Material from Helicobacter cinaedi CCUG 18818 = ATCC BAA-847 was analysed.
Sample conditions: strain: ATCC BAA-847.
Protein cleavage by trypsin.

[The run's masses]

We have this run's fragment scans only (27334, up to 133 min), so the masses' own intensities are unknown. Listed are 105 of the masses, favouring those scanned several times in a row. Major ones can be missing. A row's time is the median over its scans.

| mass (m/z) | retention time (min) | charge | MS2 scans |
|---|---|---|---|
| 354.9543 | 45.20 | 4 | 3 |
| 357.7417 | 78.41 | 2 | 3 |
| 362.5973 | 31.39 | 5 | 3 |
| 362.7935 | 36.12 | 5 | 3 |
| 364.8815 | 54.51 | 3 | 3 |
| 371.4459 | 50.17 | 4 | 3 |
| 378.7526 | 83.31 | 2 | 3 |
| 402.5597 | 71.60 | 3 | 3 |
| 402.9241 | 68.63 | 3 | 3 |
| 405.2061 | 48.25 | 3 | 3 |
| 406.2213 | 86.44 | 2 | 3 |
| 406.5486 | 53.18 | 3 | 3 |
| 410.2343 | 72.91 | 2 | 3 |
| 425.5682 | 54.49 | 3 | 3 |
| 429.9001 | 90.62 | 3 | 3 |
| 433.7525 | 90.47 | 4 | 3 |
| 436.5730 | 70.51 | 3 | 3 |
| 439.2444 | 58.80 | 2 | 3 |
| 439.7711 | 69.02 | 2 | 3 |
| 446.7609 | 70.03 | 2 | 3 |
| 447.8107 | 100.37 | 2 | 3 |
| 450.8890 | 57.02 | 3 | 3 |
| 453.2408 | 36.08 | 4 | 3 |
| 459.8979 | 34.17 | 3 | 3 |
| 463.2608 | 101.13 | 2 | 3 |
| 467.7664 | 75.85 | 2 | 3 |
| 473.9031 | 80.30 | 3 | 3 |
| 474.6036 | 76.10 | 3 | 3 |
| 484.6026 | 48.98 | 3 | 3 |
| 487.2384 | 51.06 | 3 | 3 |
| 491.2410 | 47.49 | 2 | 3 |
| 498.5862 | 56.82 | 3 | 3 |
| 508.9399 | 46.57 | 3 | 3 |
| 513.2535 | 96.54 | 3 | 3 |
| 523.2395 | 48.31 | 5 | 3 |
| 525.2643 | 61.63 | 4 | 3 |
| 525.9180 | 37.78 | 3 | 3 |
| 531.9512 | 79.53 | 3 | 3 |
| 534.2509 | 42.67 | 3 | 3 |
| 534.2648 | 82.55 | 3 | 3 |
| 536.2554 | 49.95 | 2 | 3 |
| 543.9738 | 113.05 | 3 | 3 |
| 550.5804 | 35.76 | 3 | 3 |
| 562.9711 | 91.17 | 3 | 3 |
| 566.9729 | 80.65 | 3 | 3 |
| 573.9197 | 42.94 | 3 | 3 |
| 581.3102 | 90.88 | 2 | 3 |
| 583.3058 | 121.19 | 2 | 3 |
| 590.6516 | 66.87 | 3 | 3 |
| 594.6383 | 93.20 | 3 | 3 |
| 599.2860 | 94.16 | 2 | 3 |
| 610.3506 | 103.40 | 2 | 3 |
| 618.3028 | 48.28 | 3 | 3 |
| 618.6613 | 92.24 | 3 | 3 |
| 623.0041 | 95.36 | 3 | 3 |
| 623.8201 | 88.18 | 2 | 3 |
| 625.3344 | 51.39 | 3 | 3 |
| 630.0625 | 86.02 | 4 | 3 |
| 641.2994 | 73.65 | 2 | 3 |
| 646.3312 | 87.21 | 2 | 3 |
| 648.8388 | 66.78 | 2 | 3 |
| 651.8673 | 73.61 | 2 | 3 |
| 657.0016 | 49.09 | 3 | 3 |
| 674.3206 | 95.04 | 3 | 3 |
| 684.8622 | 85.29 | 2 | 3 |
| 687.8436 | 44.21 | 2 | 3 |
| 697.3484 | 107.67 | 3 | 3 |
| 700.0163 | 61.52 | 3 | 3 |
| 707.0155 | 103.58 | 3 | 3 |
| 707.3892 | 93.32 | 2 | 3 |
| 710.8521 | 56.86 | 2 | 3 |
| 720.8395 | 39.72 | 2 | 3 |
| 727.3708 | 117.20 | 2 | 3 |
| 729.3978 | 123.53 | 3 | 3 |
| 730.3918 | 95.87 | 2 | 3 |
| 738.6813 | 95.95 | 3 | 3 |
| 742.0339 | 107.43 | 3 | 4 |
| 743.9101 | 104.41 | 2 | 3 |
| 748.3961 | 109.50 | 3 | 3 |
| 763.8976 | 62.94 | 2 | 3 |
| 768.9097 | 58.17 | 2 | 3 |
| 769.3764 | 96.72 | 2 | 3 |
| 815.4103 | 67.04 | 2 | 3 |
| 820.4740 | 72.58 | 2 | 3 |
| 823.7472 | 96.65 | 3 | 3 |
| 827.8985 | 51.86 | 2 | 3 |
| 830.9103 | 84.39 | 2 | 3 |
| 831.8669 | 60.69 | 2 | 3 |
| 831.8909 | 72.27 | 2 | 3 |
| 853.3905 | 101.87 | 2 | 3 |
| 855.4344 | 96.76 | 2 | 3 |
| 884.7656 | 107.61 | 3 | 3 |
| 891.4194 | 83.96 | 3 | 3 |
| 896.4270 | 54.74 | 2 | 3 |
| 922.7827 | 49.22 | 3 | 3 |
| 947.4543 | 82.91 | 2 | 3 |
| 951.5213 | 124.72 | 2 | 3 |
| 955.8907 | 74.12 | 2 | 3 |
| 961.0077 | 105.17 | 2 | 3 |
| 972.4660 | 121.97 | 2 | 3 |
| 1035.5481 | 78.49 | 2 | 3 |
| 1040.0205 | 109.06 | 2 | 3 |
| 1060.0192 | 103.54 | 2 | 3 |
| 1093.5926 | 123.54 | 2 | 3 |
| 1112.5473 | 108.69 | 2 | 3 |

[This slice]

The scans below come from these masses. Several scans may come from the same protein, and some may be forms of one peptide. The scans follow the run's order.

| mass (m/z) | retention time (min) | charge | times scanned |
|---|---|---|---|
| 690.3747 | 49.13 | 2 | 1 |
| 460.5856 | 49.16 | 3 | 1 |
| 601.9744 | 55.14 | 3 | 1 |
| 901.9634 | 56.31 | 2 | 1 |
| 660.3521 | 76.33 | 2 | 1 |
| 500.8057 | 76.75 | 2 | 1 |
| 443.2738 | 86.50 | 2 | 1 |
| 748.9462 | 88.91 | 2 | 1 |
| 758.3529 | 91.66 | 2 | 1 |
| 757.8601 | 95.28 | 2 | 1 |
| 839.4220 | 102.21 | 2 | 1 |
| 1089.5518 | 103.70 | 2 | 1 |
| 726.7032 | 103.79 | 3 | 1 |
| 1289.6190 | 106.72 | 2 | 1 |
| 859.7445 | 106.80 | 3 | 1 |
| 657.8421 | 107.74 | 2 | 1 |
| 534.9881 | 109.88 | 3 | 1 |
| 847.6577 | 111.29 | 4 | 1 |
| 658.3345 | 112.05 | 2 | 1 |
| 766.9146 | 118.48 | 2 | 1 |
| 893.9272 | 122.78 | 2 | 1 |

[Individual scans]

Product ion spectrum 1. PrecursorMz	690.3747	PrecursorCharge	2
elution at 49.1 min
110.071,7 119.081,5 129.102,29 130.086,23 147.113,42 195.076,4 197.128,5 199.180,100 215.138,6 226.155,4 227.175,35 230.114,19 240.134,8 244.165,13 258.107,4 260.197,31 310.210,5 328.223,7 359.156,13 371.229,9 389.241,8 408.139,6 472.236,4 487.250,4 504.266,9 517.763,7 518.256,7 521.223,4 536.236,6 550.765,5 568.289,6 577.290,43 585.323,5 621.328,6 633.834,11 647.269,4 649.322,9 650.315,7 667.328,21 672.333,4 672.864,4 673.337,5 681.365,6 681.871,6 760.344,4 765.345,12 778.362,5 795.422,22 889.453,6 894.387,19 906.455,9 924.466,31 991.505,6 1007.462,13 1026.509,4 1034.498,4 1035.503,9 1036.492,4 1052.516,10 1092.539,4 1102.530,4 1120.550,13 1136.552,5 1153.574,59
Matches:
1) LITQEKYDEIK (99%)
Source protein: site-specific DNA-methyltransferase (adenine-specific) (HCBAA847_1430, A0AAI8MMX6)
Matched peaks: 129.102: y1-18, 130.086: y1-17, 147.113: y1, 197.128: IT-18 internal, 199.180: a2, 215.138: IT internal, 227.175: b2, 230.114: TQ internal, 258.107: QE internal, 260.197: y2, 310.210: b3-18, 328.223: b3, 359.156: TQE internal, 371.229: y3-18, 389.241: y3, 408.139: YDE internal, 472.236: ITQE internal, 487.250: b8-18^2, 504.266: y4, 517.763: y8-18^2, 518.256: y8-17^2, 521.223: YDEI internal, 536.236: EKYD internal, 577.290: y9^2, 585.323: b5, 633.834: y10^2, 649.322: y5-18, 667.328: y5, 681.365: p-18^2, 681.871: p-18^2 iso1, 795.422: y6, 906.455: y7-18, 924.466: y7, 991.505: b8, 1035.503: y8-17, 1052.516: y8, 1102.530: b9-18, 1120.550: b9, 1136.552: y9-17, 1153.574: y9

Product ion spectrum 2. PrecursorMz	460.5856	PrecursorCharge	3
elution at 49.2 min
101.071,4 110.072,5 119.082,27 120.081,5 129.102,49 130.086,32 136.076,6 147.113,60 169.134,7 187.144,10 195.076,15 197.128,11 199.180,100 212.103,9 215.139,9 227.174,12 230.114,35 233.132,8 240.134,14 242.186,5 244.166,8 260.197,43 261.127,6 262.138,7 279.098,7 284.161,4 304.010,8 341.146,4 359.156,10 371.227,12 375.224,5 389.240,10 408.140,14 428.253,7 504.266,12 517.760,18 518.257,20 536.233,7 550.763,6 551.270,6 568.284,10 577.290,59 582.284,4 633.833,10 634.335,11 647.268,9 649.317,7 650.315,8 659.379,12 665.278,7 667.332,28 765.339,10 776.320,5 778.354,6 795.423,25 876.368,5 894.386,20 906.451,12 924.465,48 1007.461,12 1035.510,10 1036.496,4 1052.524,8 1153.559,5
Same neutral mass as scan 1, in a different charge state and at about the same time. Recurring here: that scan's y3, y4, y5, y6, y7, y8, y9^2 and y10^2.
Matches:
1) LITQEKYDEIK (99%)
Source protein: site-specific DNA-methyltransferase (adenine-specific) (HCBAA847_1430, A0AAI8MMX6)
Matched peaks: 101.071: immonium Q, 129.102: y1-18, 130.086: y1-17, 136.076: immonium Y, 147.113: y1, 187.144: IT-28 internal, 197.128: IT-18 internal, 199.180: a2, 212.103: TQ-18 internal, 215.139: IT internal, 227.174: b2, 230.114: TQ internal, 242.186: y2-18, 260.197: y2, 279.098: YD internal, 341.146: TQE-18 internal, 359.156: TQE internal, 371.227: y3-18, 389.240: y3, 408.140: YDE internal, 504.266: y4, 517.760: y8-18^2, 518.257: y8-17^2, 536.233: EKYD internal, 568.284: y9-18^2, 577.290: y9^2, 633.833: y10^2, 634.335: y10^2 iso1, 649.317: y5-18, 667.332: y5, 795.423: y6, 906.451: y7-18, 924.465: y7, 1052.524: y8

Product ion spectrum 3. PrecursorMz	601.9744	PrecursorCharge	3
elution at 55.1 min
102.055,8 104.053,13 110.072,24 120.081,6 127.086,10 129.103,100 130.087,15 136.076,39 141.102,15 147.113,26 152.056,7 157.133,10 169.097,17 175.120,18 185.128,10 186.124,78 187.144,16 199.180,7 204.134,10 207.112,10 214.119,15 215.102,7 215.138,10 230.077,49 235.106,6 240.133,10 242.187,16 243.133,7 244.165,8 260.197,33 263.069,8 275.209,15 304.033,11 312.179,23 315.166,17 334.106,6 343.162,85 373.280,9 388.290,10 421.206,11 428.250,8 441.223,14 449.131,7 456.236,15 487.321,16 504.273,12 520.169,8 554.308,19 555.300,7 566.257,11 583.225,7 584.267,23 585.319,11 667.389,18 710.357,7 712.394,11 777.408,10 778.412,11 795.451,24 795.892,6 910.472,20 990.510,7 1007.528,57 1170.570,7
Matches:
1) NVYEKYPN(+0.98)QLIEHR (98%)
Source protein: site-specific DNA-methyltransferase (adenine-specific) (HCBAA847_1430, A0AAI8MMX6)
Matched peaks: 102.055: immonium E, 110.072: immonium H, 136.076: immonium Y, 175.120: y1, 186.124: a2, 214.119: b2, 312.179: y2, 441.223: y3, 504.273: y8^2, 554.308: y4, 667.389: y5, 778.412: y6-17, 795.451: y6, 795.892: y12^2, 910.472: y7, 990.510: y8-17, 1007.528: y8

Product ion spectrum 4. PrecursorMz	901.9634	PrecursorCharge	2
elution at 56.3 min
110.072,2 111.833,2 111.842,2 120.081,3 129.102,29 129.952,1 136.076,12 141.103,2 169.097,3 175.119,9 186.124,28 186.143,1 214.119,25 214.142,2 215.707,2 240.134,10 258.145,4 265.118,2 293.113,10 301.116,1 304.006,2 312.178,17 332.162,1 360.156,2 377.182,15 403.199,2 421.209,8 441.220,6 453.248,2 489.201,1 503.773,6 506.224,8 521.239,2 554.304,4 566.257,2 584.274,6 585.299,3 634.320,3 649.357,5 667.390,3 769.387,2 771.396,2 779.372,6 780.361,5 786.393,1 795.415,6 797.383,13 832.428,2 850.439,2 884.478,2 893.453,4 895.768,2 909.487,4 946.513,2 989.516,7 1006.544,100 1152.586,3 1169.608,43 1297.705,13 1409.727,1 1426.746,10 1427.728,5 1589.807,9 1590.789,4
Compared with scan 3, the neutral mass is about 0.99 Da lighter. The peaks in common include scan 3's b2, y1, y2, y3, y4 and y5. Moved by the same mass, divided by the ion's charge: scan 3's y7 to 909.487, y8 to 1006.544, y8^2 to 503.773, y12^2 to 795.415.
Matches:
1) NVYEKYPNQLIEHR (99%)
Source protein: site-specific DNA-methyltransferase (adenine-specific) (HCBAA847_1430, A0AAI8MMX6)
Matched peaks: 110.072: immonium H, 136.076: immonium Y, 175.119: y1, 186.124: a2, 214.119: b2, 240.134: EK-18 internal, 258.145: EK internal, 265.118: YE-28 internal, 293.113: YE internal, 312.178: y2, 360.156: b3-17, 377.182: b3, 403.199: YEK-18 internal, 421.209: YEK internal, 441.220: y3, 453.248: PNQL internal, 489.201: b4-17, 503.773: y8^2, 506.224: b4, 554.304: y4, 584.274: YEKY internal, 634.320: b5, 649.357: y10^2, 667.390: y5, 769.387: a6, 779.372: b6-18, 780.361: b6-17, 795.415: y12^2, 797.383: b6, 893.453: p-17^2, 909.487: y7, 989.516: y8-17, 1006.544: y8, 1152.586: y9-17, 1169.608: y9, 1297.705: y10, 1409.727: y11-17, 1426.746: y11, 1589.807: y12

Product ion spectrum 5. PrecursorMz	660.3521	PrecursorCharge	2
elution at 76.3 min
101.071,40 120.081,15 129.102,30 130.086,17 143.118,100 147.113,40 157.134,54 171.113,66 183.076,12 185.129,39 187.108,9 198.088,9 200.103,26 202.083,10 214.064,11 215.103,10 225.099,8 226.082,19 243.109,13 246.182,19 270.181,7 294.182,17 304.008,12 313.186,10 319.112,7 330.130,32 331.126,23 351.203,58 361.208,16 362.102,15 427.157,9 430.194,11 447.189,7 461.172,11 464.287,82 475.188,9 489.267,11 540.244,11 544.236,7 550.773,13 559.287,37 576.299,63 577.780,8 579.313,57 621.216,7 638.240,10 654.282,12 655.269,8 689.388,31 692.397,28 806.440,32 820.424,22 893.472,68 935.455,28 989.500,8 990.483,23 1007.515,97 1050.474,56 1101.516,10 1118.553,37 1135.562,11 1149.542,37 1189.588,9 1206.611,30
Matches:
1) IAQNSNLDLGFK (99%)
Source protein: site-specific DNA-methyltransferase (adenine-specific) (HCBAA847_1430, A0AAI8MMX6)
Matched peaks: 101.071: immonium Q, 120.081: immonium F, 129.102: y1-18, 130.086: y1-17, 147.113: y1, 157.134: a2, 185.129: b2, 200.103: AQ internal, 202.083: NS internal, 243.109: QN internal, 294.182: y2, 313.186: b3, 351.203: y3, 430.194: SNLD internal, 464.287: y4, 559.287: y10-18^2, 579.313: y5, 692.397: y6, 806.440: y7, 893.472: y8, 989.500: y9-18, 990.483: y9-17, 1007.515: y9, 1118.553: y10-17, 1189.588: y11-17, 1206.611: y11
Apparently also in the isolation window: AVVDDMISQDVK, charge 2, m/z 660.33; its peaks: 171.113: b2, 246.182: y2, 270.181: b3, 361.208: y3, 489.267: y4, 576.299: y5, 689.388: y6, 820.424: y7, 935.455: y8, 1050.474: y9, 1149.542: y10

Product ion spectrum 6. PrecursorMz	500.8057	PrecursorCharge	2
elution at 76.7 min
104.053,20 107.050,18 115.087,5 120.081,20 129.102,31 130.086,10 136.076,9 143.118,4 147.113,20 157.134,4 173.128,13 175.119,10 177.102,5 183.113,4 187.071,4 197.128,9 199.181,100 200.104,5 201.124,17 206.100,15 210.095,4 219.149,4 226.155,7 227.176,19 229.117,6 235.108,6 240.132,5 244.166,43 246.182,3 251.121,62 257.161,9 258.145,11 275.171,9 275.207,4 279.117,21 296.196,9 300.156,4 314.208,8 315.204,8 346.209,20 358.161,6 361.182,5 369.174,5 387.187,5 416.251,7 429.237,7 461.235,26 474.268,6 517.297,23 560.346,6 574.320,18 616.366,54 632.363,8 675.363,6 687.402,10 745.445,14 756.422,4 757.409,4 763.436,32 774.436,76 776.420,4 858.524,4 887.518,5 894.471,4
Matches:
1) LISLIDAQK (99%)
Source protein: site-specific DNA-methyltransferase (adenine-specific) (HCBAA847_1430, A0AAI8MMX6)
Matched peaks: 129.102: y1-18, 130.086: y1-17, 147.113: y1, 199.181: a2, 227.176: b2, 257.161: y2-18, 258.145: y2-17, 275.171: y2, 296.196: b3-18, 300.156: IDA internal, 314.208: b3, 346.209: y3, 429.237: SLID internal, 461.235: y4, 574.320: y5, 687.402: y6, 756.422: y7-18, 757.409: y7-17, 774.436: y7, 887.518: y8

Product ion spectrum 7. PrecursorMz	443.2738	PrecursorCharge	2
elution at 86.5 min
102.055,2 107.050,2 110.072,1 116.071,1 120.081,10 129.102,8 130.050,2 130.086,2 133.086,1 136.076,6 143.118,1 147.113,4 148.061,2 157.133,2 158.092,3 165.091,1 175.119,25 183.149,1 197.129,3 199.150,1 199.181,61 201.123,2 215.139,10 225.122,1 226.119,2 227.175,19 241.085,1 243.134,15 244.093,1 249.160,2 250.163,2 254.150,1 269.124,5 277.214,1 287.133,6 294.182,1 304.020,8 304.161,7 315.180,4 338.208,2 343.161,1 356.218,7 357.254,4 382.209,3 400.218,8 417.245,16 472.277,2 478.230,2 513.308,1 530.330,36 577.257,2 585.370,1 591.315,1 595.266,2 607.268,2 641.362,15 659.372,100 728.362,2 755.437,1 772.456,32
Matches:
1) LLEILER (99%)
Source protein: RDD family protein (HCBAA847_0340, A0AAI8QGC2)
Matched peaks: 102.055: immonium E, 158.092: y1-17, 175.119: y1, 199.181: a2, 215.139: LE-28 internal, 225.122: LE-18 internal, 227.175: b2, 243.134: LE internal, 287.133: y2-17, 304.161: y2, 338.208: b3-18, 356.218: b3, 400.218: y3-17, 417.245: y3, 513.308: y4-17, 530.330: y4, 641.362: y5-18, 659.372: y5, 755.437: y6-17, 772.456: y6

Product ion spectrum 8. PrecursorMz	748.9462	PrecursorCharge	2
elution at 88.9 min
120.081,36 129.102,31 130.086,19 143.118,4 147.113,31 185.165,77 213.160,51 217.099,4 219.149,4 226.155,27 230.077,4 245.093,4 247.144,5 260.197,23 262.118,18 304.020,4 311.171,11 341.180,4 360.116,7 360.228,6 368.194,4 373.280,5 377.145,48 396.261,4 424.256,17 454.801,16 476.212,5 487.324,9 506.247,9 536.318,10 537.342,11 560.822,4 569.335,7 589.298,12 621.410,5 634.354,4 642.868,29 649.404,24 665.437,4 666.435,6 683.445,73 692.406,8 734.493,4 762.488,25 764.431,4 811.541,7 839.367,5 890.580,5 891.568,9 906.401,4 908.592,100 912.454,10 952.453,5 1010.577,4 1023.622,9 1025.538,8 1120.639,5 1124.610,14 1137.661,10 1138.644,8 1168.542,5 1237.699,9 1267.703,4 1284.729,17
Matches:
1) LVFNDPKPVNLLK (99%)
Source protein: site-specific DNA-methyltransferase (adenine-specific) (HCBAA847_1430, A0AAI8MMX6)
Matched peaks: 120.081: immonium F, 129.102: y1-18, 130.086: y1-17, 147.113: y1, 185.165: a2, 213.160: b2, 219.149: VF-28 internal, 226.155: PK internal, 230.077: ND internal, 247.144: VF internal, 260.197: y2, 262.118: FN internal, 311.171: PVN internal, 341.180: DPK internal, 360.228: b3, 373.280: y3, 377.145: FND internal, 424.256: PVNL internal, 454.801: y8^2, 476.212: VFND internal, 487.324: y4, 536.318: PKPVN internal, 537.342: PVNLL internal, 560.822: y10-17^2, 569.335: y10^2, 589.298: b5, 634.354: y11-17^2, 642.868: y11^2, 649.404: PKPVNL internal, 683.445: y6, 692.406: y12^2, 811.541: y7, 891.568: y8-17, 908.592: y8, 1023.622: y9, 1120.639: y10-17, 1124.610: b10, 1137.661: y10, 1237.699: b11, 1267.703: y11-17, 1284.729: y11

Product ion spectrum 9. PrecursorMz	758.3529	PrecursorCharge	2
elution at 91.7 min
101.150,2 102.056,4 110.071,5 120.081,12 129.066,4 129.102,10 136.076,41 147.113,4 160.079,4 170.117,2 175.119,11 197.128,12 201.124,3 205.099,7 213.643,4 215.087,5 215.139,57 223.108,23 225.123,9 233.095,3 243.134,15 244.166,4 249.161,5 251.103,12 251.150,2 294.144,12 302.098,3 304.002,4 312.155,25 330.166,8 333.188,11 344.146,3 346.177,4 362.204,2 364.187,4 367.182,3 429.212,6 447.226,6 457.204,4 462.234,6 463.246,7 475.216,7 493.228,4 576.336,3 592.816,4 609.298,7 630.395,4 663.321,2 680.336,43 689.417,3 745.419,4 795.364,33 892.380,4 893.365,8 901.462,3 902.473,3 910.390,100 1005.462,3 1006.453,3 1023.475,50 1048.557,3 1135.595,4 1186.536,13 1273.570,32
Matches:
1) EISYLN(+0.98)DAFESAR (99%)
Source protein: site-specific DNA-methyltransferase (adenine-specific) (HCBAA847_1430, A0AAI8MMX6)
Matched peaks: 102.056: a1, 120.081: immonium F, 136.076: immonium Y, 175.119: y1, 201.124: IS internal, 215.139: a2, 223.108: SY-28 internal, 225.123: b2-18, 243.134: b2, 251.103: SY internal, 302.098: N(+0.98)DA internal, 312.155: b3-18, 330.166: b3, 333.188: y3, 344.146: LN(+0.98)D internal, 346.177: ISY-18 internal, 364.187: ISY internal, 462.234: y4, 475.216: b4-18, 493.228: b4, 609.298: y5, 680.336: y6, 795.364: y7, 892.380: y8-18, 893.365: y8-17, 910.390: y8, 1005.462: y9-18, 1006.453: y9-17, 1023.475: y9, 1186.536: y10, 1273.570: y11

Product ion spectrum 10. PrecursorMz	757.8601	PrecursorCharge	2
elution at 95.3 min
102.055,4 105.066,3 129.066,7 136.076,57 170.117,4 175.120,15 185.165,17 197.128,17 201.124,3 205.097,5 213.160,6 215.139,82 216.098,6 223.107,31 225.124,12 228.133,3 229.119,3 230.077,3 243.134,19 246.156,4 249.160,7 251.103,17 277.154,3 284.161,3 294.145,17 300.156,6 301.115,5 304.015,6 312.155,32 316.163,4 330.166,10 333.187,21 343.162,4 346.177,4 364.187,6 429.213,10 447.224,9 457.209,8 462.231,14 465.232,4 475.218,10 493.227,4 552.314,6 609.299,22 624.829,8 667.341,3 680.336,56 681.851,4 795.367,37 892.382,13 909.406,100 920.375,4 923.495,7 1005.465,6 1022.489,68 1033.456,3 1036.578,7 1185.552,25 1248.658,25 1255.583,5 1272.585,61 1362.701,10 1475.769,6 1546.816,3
Compared with scan 9, the neutral mass is about 0.99 Da lighter. The peaks in common include scan 9's b3, b4, y1, y3, y4, y5, y6 and y7. Moved by the same mass: that scan's y8 to 909.406, y9 to 1022.489, y10 to 1185.552, y11 to 1272.585.
Matches:
1) EISYLNDAFESAR (99%)
Source protein: site-specific DNA-methyltransferase (adenine-specific) (HCBAA847_1430, A0AAI8MMX6)
Matched peaks: 102.055: a1, 136.076: immonium Y, 175.120: y1, 201.124: IS internal, 215.139: a2, 223.107: SY-28 internal, 225.124: b2-18, 228.133: LN internal, 230.077: ND internal, 243.134: b2, 246.156: y2, 249.160: YL-28 internal, 251.103: SY internal, 277.154: YL internal, 301.115: NDA internal, 312.155: b3-18, 316.163: y3-17, 330.166: b3, 333.187: y3, 343.162: LND internal, 346.177: ISY-18 internal, 364.187: ISY internal, 462.231: y4, 465.232: a4, 475.218: b4-18, 493.227: b4, 609.299: y5, 680.336: y6, 795.367: y7, 892.382: y8-17, 909.406: y8, 1005.465: y9-17, 1022.489: y9, 1185.552: y10, 1272.585: y11
Apparently also in the isolation window: LVSQADLALNPDLKQDTIYR, charge 3, m/z 758.41; its peaks: 213.160: b2, 552.314: y4, 667.341: y5, 923.495: y7, 1036.578: y8, 1248.658: y10, 1362.701: y11, 1546.816: y13

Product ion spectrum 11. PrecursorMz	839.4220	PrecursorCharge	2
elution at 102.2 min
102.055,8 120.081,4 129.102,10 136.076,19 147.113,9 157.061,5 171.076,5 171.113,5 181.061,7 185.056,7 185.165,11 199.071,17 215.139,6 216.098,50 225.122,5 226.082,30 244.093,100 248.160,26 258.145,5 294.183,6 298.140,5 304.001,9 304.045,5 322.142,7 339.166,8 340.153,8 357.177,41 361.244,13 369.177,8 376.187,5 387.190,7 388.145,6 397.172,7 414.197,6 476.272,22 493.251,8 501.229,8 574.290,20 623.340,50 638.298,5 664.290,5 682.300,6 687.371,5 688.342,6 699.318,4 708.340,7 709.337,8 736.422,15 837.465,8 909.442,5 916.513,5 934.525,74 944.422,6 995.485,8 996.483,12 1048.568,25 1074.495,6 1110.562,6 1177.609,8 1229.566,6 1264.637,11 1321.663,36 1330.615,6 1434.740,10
Matches:
1) NELGSENPTIFDITK (99%)
Source protein: site-specific DNA-methyltransferase (adenine-specific) (HCBAA847_1430, A0AAI8MMX6)
Matched peaks: 102.055: immonium E, 120.081: immonium F, 129.102: y1-18, 147.113: y1, 171.113: LG internal, 215.139: TI internal, 216.098: a2, 226.082: b2-18, 244.093: b2, 248.160: y2, 258.145: LGS internal, 339.166: b3-18, 340.153: b3-17, 357.177: b3, 361.244: y3, 376.187: IFD internal, 387.190: ELGS internal, 388.145: GSEN internal, 397.172: b4-17, 414.197: b4, 476.272: y4, 501.229: b5, 574.290: PTIFD internal, 623.340: y5, 687.371: PTIFDI internal, 736.422: y6, 837.465: y7, 916.513: y8-18, 934.525: y8, 1048.568: y9, 1177.609: y10, 1264.637: y11, 1321.663: y12, 1434.740: y13

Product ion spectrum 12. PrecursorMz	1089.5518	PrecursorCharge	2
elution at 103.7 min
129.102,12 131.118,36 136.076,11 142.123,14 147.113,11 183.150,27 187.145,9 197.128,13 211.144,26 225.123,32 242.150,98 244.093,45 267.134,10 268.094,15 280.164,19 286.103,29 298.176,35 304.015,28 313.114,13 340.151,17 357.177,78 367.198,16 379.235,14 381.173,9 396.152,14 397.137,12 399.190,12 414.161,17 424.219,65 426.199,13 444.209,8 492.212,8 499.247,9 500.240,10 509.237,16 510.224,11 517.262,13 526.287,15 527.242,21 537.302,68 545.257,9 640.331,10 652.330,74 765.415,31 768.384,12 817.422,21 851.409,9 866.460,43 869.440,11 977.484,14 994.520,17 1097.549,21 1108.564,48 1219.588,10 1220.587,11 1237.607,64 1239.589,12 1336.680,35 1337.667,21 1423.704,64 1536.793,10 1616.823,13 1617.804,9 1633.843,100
Matches:
1) LQDSTPLSVENQTIDLGGYK (99%)
Source protein: site-specific DNA-methyltransferase (adenine-specific) (HCBAA847_1430, A0AAI8MMX6)
Matched peaks: 129.102: y1-18, 136.076: immonium Y, 147.113: y1, 183.150: PL-28 internal, 211.144: PL internal, 225.123: b2-17, 242.150: b2, 244.093: QD internal, 280.164: PLS-18 internal, 298.176: PLS internal, 340.151: b3-17, 357.177: b3, 367.198: y3, 424.219: y4, 426.199: b4-18, 444.209: b4, 517.262: a5, 526.287: PLSVE internal, 527.242: b5-18, 537.302: y5, 545.257: b5, 640.331: PLSVEN internal, 652.330: y6, 765.415: y7, 817.422: y15^2, 866.460: y8, 994.520: y9, 1108.564: y10, 1219.588: y11-18, 1220.587: y11-17, 1237.607: y11, 1336.680: y12, 1423.704: y13, 1536.793: y14, 1616.823: y15-17, 1633.843: y15

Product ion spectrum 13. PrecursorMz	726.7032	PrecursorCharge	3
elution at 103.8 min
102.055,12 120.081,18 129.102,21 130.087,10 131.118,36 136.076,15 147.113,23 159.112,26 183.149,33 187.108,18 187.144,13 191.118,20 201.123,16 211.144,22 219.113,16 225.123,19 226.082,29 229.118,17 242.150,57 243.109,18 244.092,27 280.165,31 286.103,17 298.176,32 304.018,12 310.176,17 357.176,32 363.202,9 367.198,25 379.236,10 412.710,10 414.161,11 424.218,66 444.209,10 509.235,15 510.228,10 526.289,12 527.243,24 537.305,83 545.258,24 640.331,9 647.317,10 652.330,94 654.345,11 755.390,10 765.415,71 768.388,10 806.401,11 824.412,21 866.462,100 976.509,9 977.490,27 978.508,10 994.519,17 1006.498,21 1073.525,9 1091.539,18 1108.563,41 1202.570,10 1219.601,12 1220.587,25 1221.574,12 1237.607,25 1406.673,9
The same neutral mass as scan 12, at another charge and at about the same time. Recurring here: scan 12's y4, y5, y6, y7, y8, y9, y10 and y11.
Matches:
1) LQDSTPLSVENQTIDLGGYK (99%)
Source protein: site-specific DNA-methyltransferase (adenine-specific) (HCBAA847_1430, A0AAI8MMX6)
Matched peaks: 102.055: immonium E, 129.102: y1-18, 130.087: y1-17, 136.076: immonium Y, 147.113: y1, 159.112: SV-28 internal, 183.149: PL-28 internal, 187.108: SV internal, 201.123: LS internal, 211.144: PL internal, 225.123: b2-17, 229.118: VE internal, 242.150: b2, 243.109: NQ internal, 244.092: QD internal, 280.165: PLS-18 internal, 298.176: PLS internal, 310.176: y2, 357.176: b3, 367.198: y3, 424.218: y4, 444.209: b4, 526.289: PLSVE internal, 527.243: b5-18, 537.305: y5, 545.258: b5, 640.331: PLSVEN internal, 652.330: y6, 755.390: b7, 765.415: y7, 824.412: b8-18, 866.462: y8, 976.509: y9-18, 977.490: y9-17, 994.519: y9, 1091.539: y10-17, 1108.563: y10, 1219.601: y11-18, 1220.587: y11-17, 1237.607: y11, 1406.673: y13-17

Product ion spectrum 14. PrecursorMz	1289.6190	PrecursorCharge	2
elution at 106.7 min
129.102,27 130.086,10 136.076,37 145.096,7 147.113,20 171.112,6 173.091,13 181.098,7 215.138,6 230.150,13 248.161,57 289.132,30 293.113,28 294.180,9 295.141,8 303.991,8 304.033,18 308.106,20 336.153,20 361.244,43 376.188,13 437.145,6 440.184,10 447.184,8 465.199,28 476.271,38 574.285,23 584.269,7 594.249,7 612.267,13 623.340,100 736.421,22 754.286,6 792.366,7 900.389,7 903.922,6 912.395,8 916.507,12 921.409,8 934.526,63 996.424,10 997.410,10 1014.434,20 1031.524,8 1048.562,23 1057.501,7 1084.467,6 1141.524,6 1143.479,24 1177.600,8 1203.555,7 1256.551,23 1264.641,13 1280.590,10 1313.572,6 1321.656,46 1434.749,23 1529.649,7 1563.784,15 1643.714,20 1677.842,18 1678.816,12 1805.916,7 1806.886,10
Matches:
1) TAYEFC(+57.02)KNELGSENPTIFDITK with an M+1 precursor (99%)
Source protein: site-specific DNA-methyltransferase (adenine-specific) (HCBAA847_1430, A0AAI8MMX6)
Matched peaks: 129.102: y1-18, 130.086: y1-17, 136.076: immonium Y, 145.096: a2, 147.113: y1, 171.112: LG internal, 173.091: b2, 215.138: TI internal, 230.150: y2-18, 248.161: y2, 289.132: C(+57.02)K internal, 293.113: YE internal, 308.106: FC(+57.02) internal, 336.153: b3, 361.244: y3, 376.188: IFD internal, 437.145: EFC(+57.02) internal, 440.184: YEF internal, 447.184: b4-18, 465.199: b4, 476.271: y4, 574.285: PTIFD internal, 584.269: a5, 594.249: b5-18, 612.267: b5, 623.340: y5, 736.421: y6, 754.286: b6-18, 900.389: b7, 912.395: b16-18^2, 916.507: y8-18, 921.409: b16^2, 934.526: y8, 996.424: b8-18, 997.410: b8-17, 1014.434: b8, 1031.524: y9-17, 1048.562: y9, 1143.479: b9, 1177.600: y10, 1256.551: b10, 1264.641: y11, 1280.590: p-17^2, 1313.572: b11, 1321.656: y12, 1434.749: y13, 1529.649: b13, 1563.784: y14, 1643.714: b14, 1677.842: y15, 1805.916: y16

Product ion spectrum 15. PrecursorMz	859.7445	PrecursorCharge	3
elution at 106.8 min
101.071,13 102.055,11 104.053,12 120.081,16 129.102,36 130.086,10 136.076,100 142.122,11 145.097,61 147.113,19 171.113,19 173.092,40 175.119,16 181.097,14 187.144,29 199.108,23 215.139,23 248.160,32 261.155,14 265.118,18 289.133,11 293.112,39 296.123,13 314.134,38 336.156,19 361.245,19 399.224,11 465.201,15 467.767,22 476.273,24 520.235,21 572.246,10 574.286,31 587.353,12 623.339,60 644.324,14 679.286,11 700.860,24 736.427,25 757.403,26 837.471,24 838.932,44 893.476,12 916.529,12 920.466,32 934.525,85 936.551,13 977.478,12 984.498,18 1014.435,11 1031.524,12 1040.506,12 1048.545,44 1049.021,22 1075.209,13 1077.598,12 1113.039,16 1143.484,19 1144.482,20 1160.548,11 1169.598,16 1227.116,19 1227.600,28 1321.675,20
Relative to scan 11, this peptide measures about 899.38 Da heavier. Recurring here: that scan's y2, y3, y4, y5, y6, y7, y8 and y12. Moved by the same mass: scan 11's b2 to 1143.484 (b9 here).
Matches:
1) TAYEFC(+57.02)KNELGSENPTIFDITK (99%)
Source protein: site-specific DNA-methyltransferase (adenine-specific) (HCBAA847_1430, A0AAI8MMX6)
Matched peaks: 102.055: immonium E, 120.081: immonium F, 129.102: y1-18, 130.086: y1-17, 136.076: immonium Y, 145.097: a2, 147.113: y1, 171.113: LG internal, 173.092: b2, 181.097: PT-18 internal, 187.144: TI-28 internal, 199.108: PT internal, 215.139: TI internal, 248.160: y2, 265.118: YE-28 internal, 289.133: C(+57.02)K internal, 293.112: YE internal, 336.156: b3, 361.245: y3, 465.201: b4, 467.767: y8^2, 476.273: y4, 572.246: b9^2, 574.286: PTIFD internal, 623.339: y5, 736.427: y6, 837.471: y7, 934.525: y8, 1014.435: b8, 1143.484: b9, 1144.482: b9 iso1, 1321.675: y12

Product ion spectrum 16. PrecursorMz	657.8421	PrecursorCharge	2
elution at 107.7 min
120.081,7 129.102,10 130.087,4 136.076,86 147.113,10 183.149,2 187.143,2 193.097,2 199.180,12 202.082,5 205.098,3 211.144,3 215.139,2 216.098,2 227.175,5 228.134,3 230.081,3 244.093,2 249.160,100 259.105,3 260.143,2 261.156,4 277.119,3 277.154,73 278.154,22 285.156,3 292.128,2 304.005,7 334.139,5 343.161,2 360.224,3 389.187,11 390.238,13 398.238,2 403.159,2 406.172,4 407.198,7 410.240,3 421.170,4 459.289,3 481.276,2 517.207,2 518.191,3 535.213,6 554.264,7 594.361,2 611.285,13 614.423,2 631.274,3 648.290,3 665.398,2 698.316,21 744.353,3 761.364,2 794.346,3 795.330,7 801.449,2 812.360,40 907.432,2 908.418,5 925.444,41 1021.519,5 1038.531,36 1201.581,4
Matches:
1) LYLLNSGFEMK (99%)
Source protein: site-specific DNA-methyltransferase (adenine-specific) (HCBAA847_1430, A0AAI8MMX6)
Matched peaks: 120.081: immonium F, 129.102: y1-18, 130.087: y1-17, 136.076: immonium Y, 147.113: y1, 199.180: LL-28 internal, 202.082: NS internal, 205.098: GF internal, 227.175: LL internal, 228.134: LN internal, 249.160: a2, 259.105: NSG internal, 260.143: y2-18, 277.119: FE internal, 277.154: b2, 278.154: y2, 292.128: SGF internal, 334.139: GFE internal, 389.187: y3-18, 390.238: b3, 406.172: NSGF internal, 407.198: y3, 421.170: SGFE internal, 554.264: y4, 611.285: y5, 698.316: y6, 794.346: y7-18, 795.330: y7-17, 812.360: y7, 907.432: y8-18, 908.418: y8-17, 925.444: y8, 1038.531: y9, 1201.581: y10

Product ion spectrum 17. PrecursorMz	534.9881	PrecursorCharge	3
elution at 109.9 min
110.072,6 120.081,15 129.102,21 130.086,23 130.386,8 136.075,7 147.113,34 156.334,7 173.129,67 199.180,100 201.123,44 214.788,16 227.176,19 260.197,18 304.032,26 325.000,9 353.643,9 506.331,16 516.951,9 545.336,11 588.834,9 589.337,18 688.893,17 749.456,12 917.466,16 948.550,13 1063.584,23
Relative to scan 6, this peptide measures about 602.35 Da heavier. The peaks in common include scan 6's b2 and y1. Shifted by that mass: scan 6's y3 to 948.550 (y8 here), y4 to 1063.584 (y9 here).
Matches:
1) LISLIDAQKDFVIK (99%)
Source protein: site-specific DNA-methyltransferase (adenine-specific) (HCBAA847_1430, A0AAI8MMX6)
Matched peaks: 120.081: immonium F, 129.102: y1-18, 130.086: y1-17, 147.113: y1, 173.129: IS-28 internal, 199.180: a2, 201.123: IS internal, 227.176: b2, 260.197: y2, 506.331: y4, 588.834: y10^2, 688.893: y12^2, 749.456: y6, 948.550: y8, 1063.584: y9

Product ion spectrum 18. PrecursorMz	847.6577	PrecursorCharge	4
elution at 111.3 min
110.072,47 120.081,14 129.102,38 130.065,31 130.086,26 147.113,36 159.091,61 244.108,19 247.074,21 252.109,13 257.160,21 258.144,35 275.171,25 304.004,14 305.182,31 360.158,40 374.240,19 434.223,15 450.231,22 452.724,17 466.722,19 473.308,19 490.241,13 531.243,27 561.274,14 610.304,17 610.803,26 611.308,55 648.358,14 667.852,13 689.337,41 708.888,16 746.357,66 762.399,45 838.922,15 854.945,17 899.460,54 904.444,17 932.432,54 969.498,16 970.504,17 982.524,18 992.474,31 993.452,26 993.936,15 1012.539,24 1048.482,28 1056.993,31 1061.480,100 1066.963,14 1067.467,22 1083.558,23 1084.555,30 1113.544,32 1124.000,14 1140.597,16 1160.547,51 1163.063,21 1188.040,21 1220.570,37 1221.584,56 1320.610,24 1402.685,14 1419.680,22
Matches: unidentified
Seems to contain ions of: MDIIHNSFFDVVQK, charge 2, m/z 846.93; its peaks: 147.113: y1, 247.074: b2, 275.171: y2, 360.158: b3, 374.240: y3, 473.308: y4, 610.304: b5, 969.498: y8

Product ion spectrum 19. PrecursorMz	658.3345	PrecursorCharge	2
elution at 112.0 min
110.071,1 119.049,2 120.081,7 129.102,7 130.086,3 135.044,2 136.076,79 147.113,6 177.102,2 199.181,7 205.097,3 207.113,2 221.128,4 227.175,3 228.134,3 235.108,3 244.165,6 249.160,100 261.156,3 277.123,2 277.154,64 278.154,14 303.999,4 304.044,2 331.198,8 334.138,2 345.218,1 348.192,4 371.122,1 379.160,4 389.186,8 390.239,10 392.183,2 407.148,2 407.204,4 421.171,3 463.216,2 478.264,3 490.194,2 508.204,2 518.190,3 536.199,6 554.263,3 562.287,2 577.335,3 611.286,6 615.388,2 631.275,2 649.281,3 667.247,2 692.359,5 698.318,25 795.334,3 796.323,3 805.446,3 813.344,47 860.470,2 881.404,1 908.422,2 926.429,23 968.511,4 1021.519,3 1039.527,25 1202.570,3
Compared with scan 16, this peptide measures about 0.98 Da heavier. Shared peaks include scan 16's b2, b3, y1, y2, y4, y5 and y6. Moved by the same mass: scan 16's y7 to 813.344, y8 to 926.429, y10 to 1202.570.
Matches:
1) LYLLN(+0.98)SGFEMK (99%)
Source protein: site-specific DNA-methyltransferase (adenine-specific) (HCBAA847_1430, A0AAI8MMX6)
Matched peaks: 120.081: immonium F, 129.102: y1-18, 130.086: y1-17, 136.076: immonium Y, 147.113: y1, 177.102: GF-28 internal, 199.181: LL-28 internal, 205.097: GF internal, 227.175: LL internal, 249.160: a2, 277.154: b2, 278.154: y2, 334.138: GFE internal, 389.186: y3-18, 390.239: b3, 421.171: SGFE internal, 554.263: y4, 611.286: y5, 698.318: y6, 795.334: y7-18, 796.323: y7-17, 813.344: y7, 908.422: y8-18, 926.429: y8, 1202.570: y10

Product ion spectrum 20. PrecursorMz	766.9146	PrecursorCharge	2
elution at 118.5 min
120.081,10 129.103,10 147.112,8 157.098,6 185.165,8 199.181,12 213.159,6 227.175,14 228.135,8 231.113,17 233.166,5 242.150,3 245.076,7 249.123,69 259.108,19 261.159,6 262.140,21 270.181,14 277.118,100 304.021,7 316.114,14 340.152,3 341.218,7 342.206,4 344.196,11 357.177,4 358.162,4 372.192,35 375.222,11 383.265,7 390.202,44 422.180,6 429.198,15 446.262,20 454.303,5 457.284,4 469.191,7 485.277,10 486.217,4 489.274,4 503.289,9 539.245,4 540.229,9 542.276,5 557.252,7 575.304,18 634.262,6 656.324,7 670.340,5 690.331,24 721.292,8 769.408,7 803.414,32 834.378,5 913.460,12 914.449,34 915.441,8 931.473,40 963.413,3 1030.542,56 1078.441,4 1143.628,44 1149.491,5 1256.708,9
Matches:
1) EFILVQLDEAIDK (99%)
Source protein: site-specific DNA-methyltransferase (adenine-specific) (HCBAA847_1430, A0AAI8MMX6)
Matched peaks: 120.081: immonium F, 129.103: y1-18, 147.112: y1, 185.165: LV-28 internal, 199.181: IL-28 internal, 213.159: LV internal, 227.175: IL internal, 228.135: VQ internal, 233.166: FI-28 internal, 242.150: QL internal, 245.076: DE internal, 249.123: a2, 259.108: b2-18, 261.159: FI internal, 262.140: y2, 277.118: b2, 316.114: DEA internal, 340.152: LDE-18 internal, 341.218: LVQ internal, 357.177: QLD internal, 358.162: LDE internal, 372.192: b3-18, 375.222: y3, 390.202: b3, 429.198: LDEA internal, 446.262: y4, 454.303: ILVQ internal, 485.277: b4-18, 486.217: QLDE internal, 503.289: b4, 575.304: y5, 690.331: y6, 803.414: y7, 913.460: y8-18, 914.449: y8-17, 931.473: y8, 1030.542: y9, 1143.628: y10, 1256.708: y11

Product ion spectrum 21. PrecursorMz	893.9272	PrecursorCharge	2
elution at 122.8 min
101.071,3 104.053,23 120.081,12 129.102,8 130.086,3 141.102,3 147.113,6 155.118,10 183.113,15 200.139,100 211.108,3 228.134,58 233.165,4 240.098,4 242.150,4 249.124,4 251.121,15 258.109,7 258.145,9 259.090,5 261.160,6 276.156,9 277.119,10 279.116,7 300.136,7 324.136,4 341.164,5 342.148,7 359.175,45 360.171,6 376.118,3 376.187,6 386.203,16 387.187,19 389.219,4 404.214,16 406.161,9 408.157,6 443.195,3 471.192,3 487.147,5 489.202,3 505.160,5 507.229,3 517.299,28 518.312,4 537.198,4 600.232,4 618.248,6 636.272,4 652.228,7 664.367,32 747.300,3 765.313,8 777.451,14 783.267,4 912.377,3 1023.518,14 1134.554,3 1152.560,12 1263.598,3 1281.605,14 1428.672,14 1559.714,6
Matches:
1) NLMFEEMDIFLQEK (99%)
Source protein: site-specific DNA-methyltransferase (adenine-specific) (HCBAA847_1430, A0AAI8MMX6)
Matched peaks: 101.071: immonium Q, 104.053: immonium M, 120.081: immonium F, 129.102: y1-18, 130.086: y1-17, 147.113: y1, 200.139: a2, 211.108: b2-17, 228.134: b2, 233.165: IF-28 internal, 240.098: QE-18 internal, 242.150: LQ internal, 249.124: FE-28 internal, 251.121: MF-28 internal, 258.109: QE internal, 258.145: y2-18, 259.090: EE internal, 261.160: IF internal, 276.156: y2, 277.119: FE internal, 279.116: MF internal, 341.164: b3-18, 342.148: b3-17, 359.175: b3, 376.118: EMD internal, 376.187: DIF internal, 386.203: y3-18, 387.187: y3-17, 389.219: FLQ internal, 404.214: y3, 406.161: FEE internal, 408.157: MFE internal, 489.202: EMDI internal, 505.160: EEMD internal, 507.229: MDIF internal, 517.299: y4, 537.198: MFEE internal, 664.367: y5, 747.300: b6-17, 777.451: y6, 1023.518: y8, 1134.554: y9-18, 1152.560: y9, 1263.598: y10-18, 1281.605: y10, 1428.672: y11, 1559.714: y12

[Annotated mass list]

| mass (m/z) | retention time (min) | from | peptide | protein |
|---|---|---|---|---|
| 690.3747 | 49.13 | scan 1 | LITQEKYDEIK | site-specific DNA-methyltransferase (adenine-specific) (A0AAI8MMX6) |
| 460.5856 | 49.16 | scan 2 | LITQEKYDEIK | site-specific DNA-methyltransferase (adenine-specific) (A0AAI8MMX6) |
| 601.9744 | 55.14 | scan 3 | NVYEKYPN(+0.98)QLIEHR | site-specific DNA-methyltransferase (adenine-specific) (A0AAI8MMX6) |
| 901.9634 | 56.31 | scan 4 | NVYEKYPNQLIEHR | site-specific DNA-methyltransferase (adenine-specific) (A0AAI8MMX6) |
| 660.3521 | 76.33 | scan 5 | IAQNSNLDLGFK | site-specific DNA-methyltransferase (adenine-specific) (A0AAI8MMX6) |
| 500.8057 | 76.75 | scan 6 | LISLIDAQK | site-specific DNA-methyltransferase (adenine-specific) (A0AAI8MMX6) |
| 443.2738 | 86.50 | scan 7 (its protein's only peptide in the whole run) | LLEILER | RDD family protein (A0AAI8QGC2) (rests on one peptide) |
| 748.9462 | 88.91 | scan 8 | LVFNDPKPVNLLK | site-specific DNA-methyltransferase (adenine-specific) (A0AAI8MMX6) |
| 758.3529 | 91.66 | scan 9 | EISYLN(+0.98)DAFESAR | site-specific DNA-methyltransferase (adenine-specific) (A0AAI8MMX6) |
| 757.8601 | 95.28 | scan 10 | EISYLNDAFESAR | site-specific DNA-methyltransferase (adenine-specific) (A0AAI8MMX6) |
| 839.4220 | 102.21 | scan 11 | NELGSENPTIFDITK | site-specific DNA-methyltransferase (adenine-specific) (A0AAI8MMX6) |
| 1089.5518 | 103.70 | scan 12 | LQDSTPLSVENQTIDLGGYK | site-specific DNA-methyltransferase (adenine-specific) (A0AAI8MMX6) |
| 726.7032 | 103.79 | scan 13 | LQDSTPLSVENQTIDLGGYK | site-specific DNA-methyltransferase (adenine-specific) (A0AAI8MMX6) |
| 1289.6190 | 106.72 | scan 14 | TAYEFC(+57.02)KNELGSENPTIFDITK with an M+1 precursor | site-specific DNA-methyltransferase (adenine-specific) (A0AAI8MMX6) |
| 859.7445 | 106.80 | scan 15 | TAYEFC(+57.02)KNELGSENPTIFDITK | site-specific DNA-methyltransferase (adenine-specific) (A0AAI8MMX6) |
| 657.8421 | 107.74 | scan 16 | LYLLNSGFEMK | site-specific DNA-methyltransferase (adenine-specific) (A0AAI8MMX6) |
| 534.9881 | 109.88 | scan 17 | LISLIDAQKDFVIK | site-specific DNA-methyltransferase (adenine-specific) (A0AAI8MMX6) |
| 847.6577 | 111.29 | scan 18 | no label | - |
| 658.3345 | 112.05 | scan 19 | LYLLN(+0.98)SGFEMK | site-specific DNA-methyltransferase (adenine-specific) (A0AAI8MMX6) |
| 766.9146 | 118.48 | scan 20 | EFILVQLDEAIDK | site-specific DNA-methyltransferase (adenine-specific) (A0AAI8MMX6) |
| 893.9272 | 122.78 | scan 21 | NLMFEEMDIFLQEK | site-specific DNA-methyltransferase (adenine-specific) (A0AAI8MMX6) |

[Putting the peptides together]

- Scans 1, 2, 3, 4, 5, 6, 8, 9, 10, 11, 12, 13, 14, 15, 16, 17, 19, 20 and 21: 13 peptides of site-specific DNA-methyltransferase (adenine-specific) (HCBAA847_1430, A0AAI8MMX6). These scans cover residues 293-331, 385-397, 439-451, 456-477, 487-498, 529-548, 556-566 and 571-597 of its 623 residues.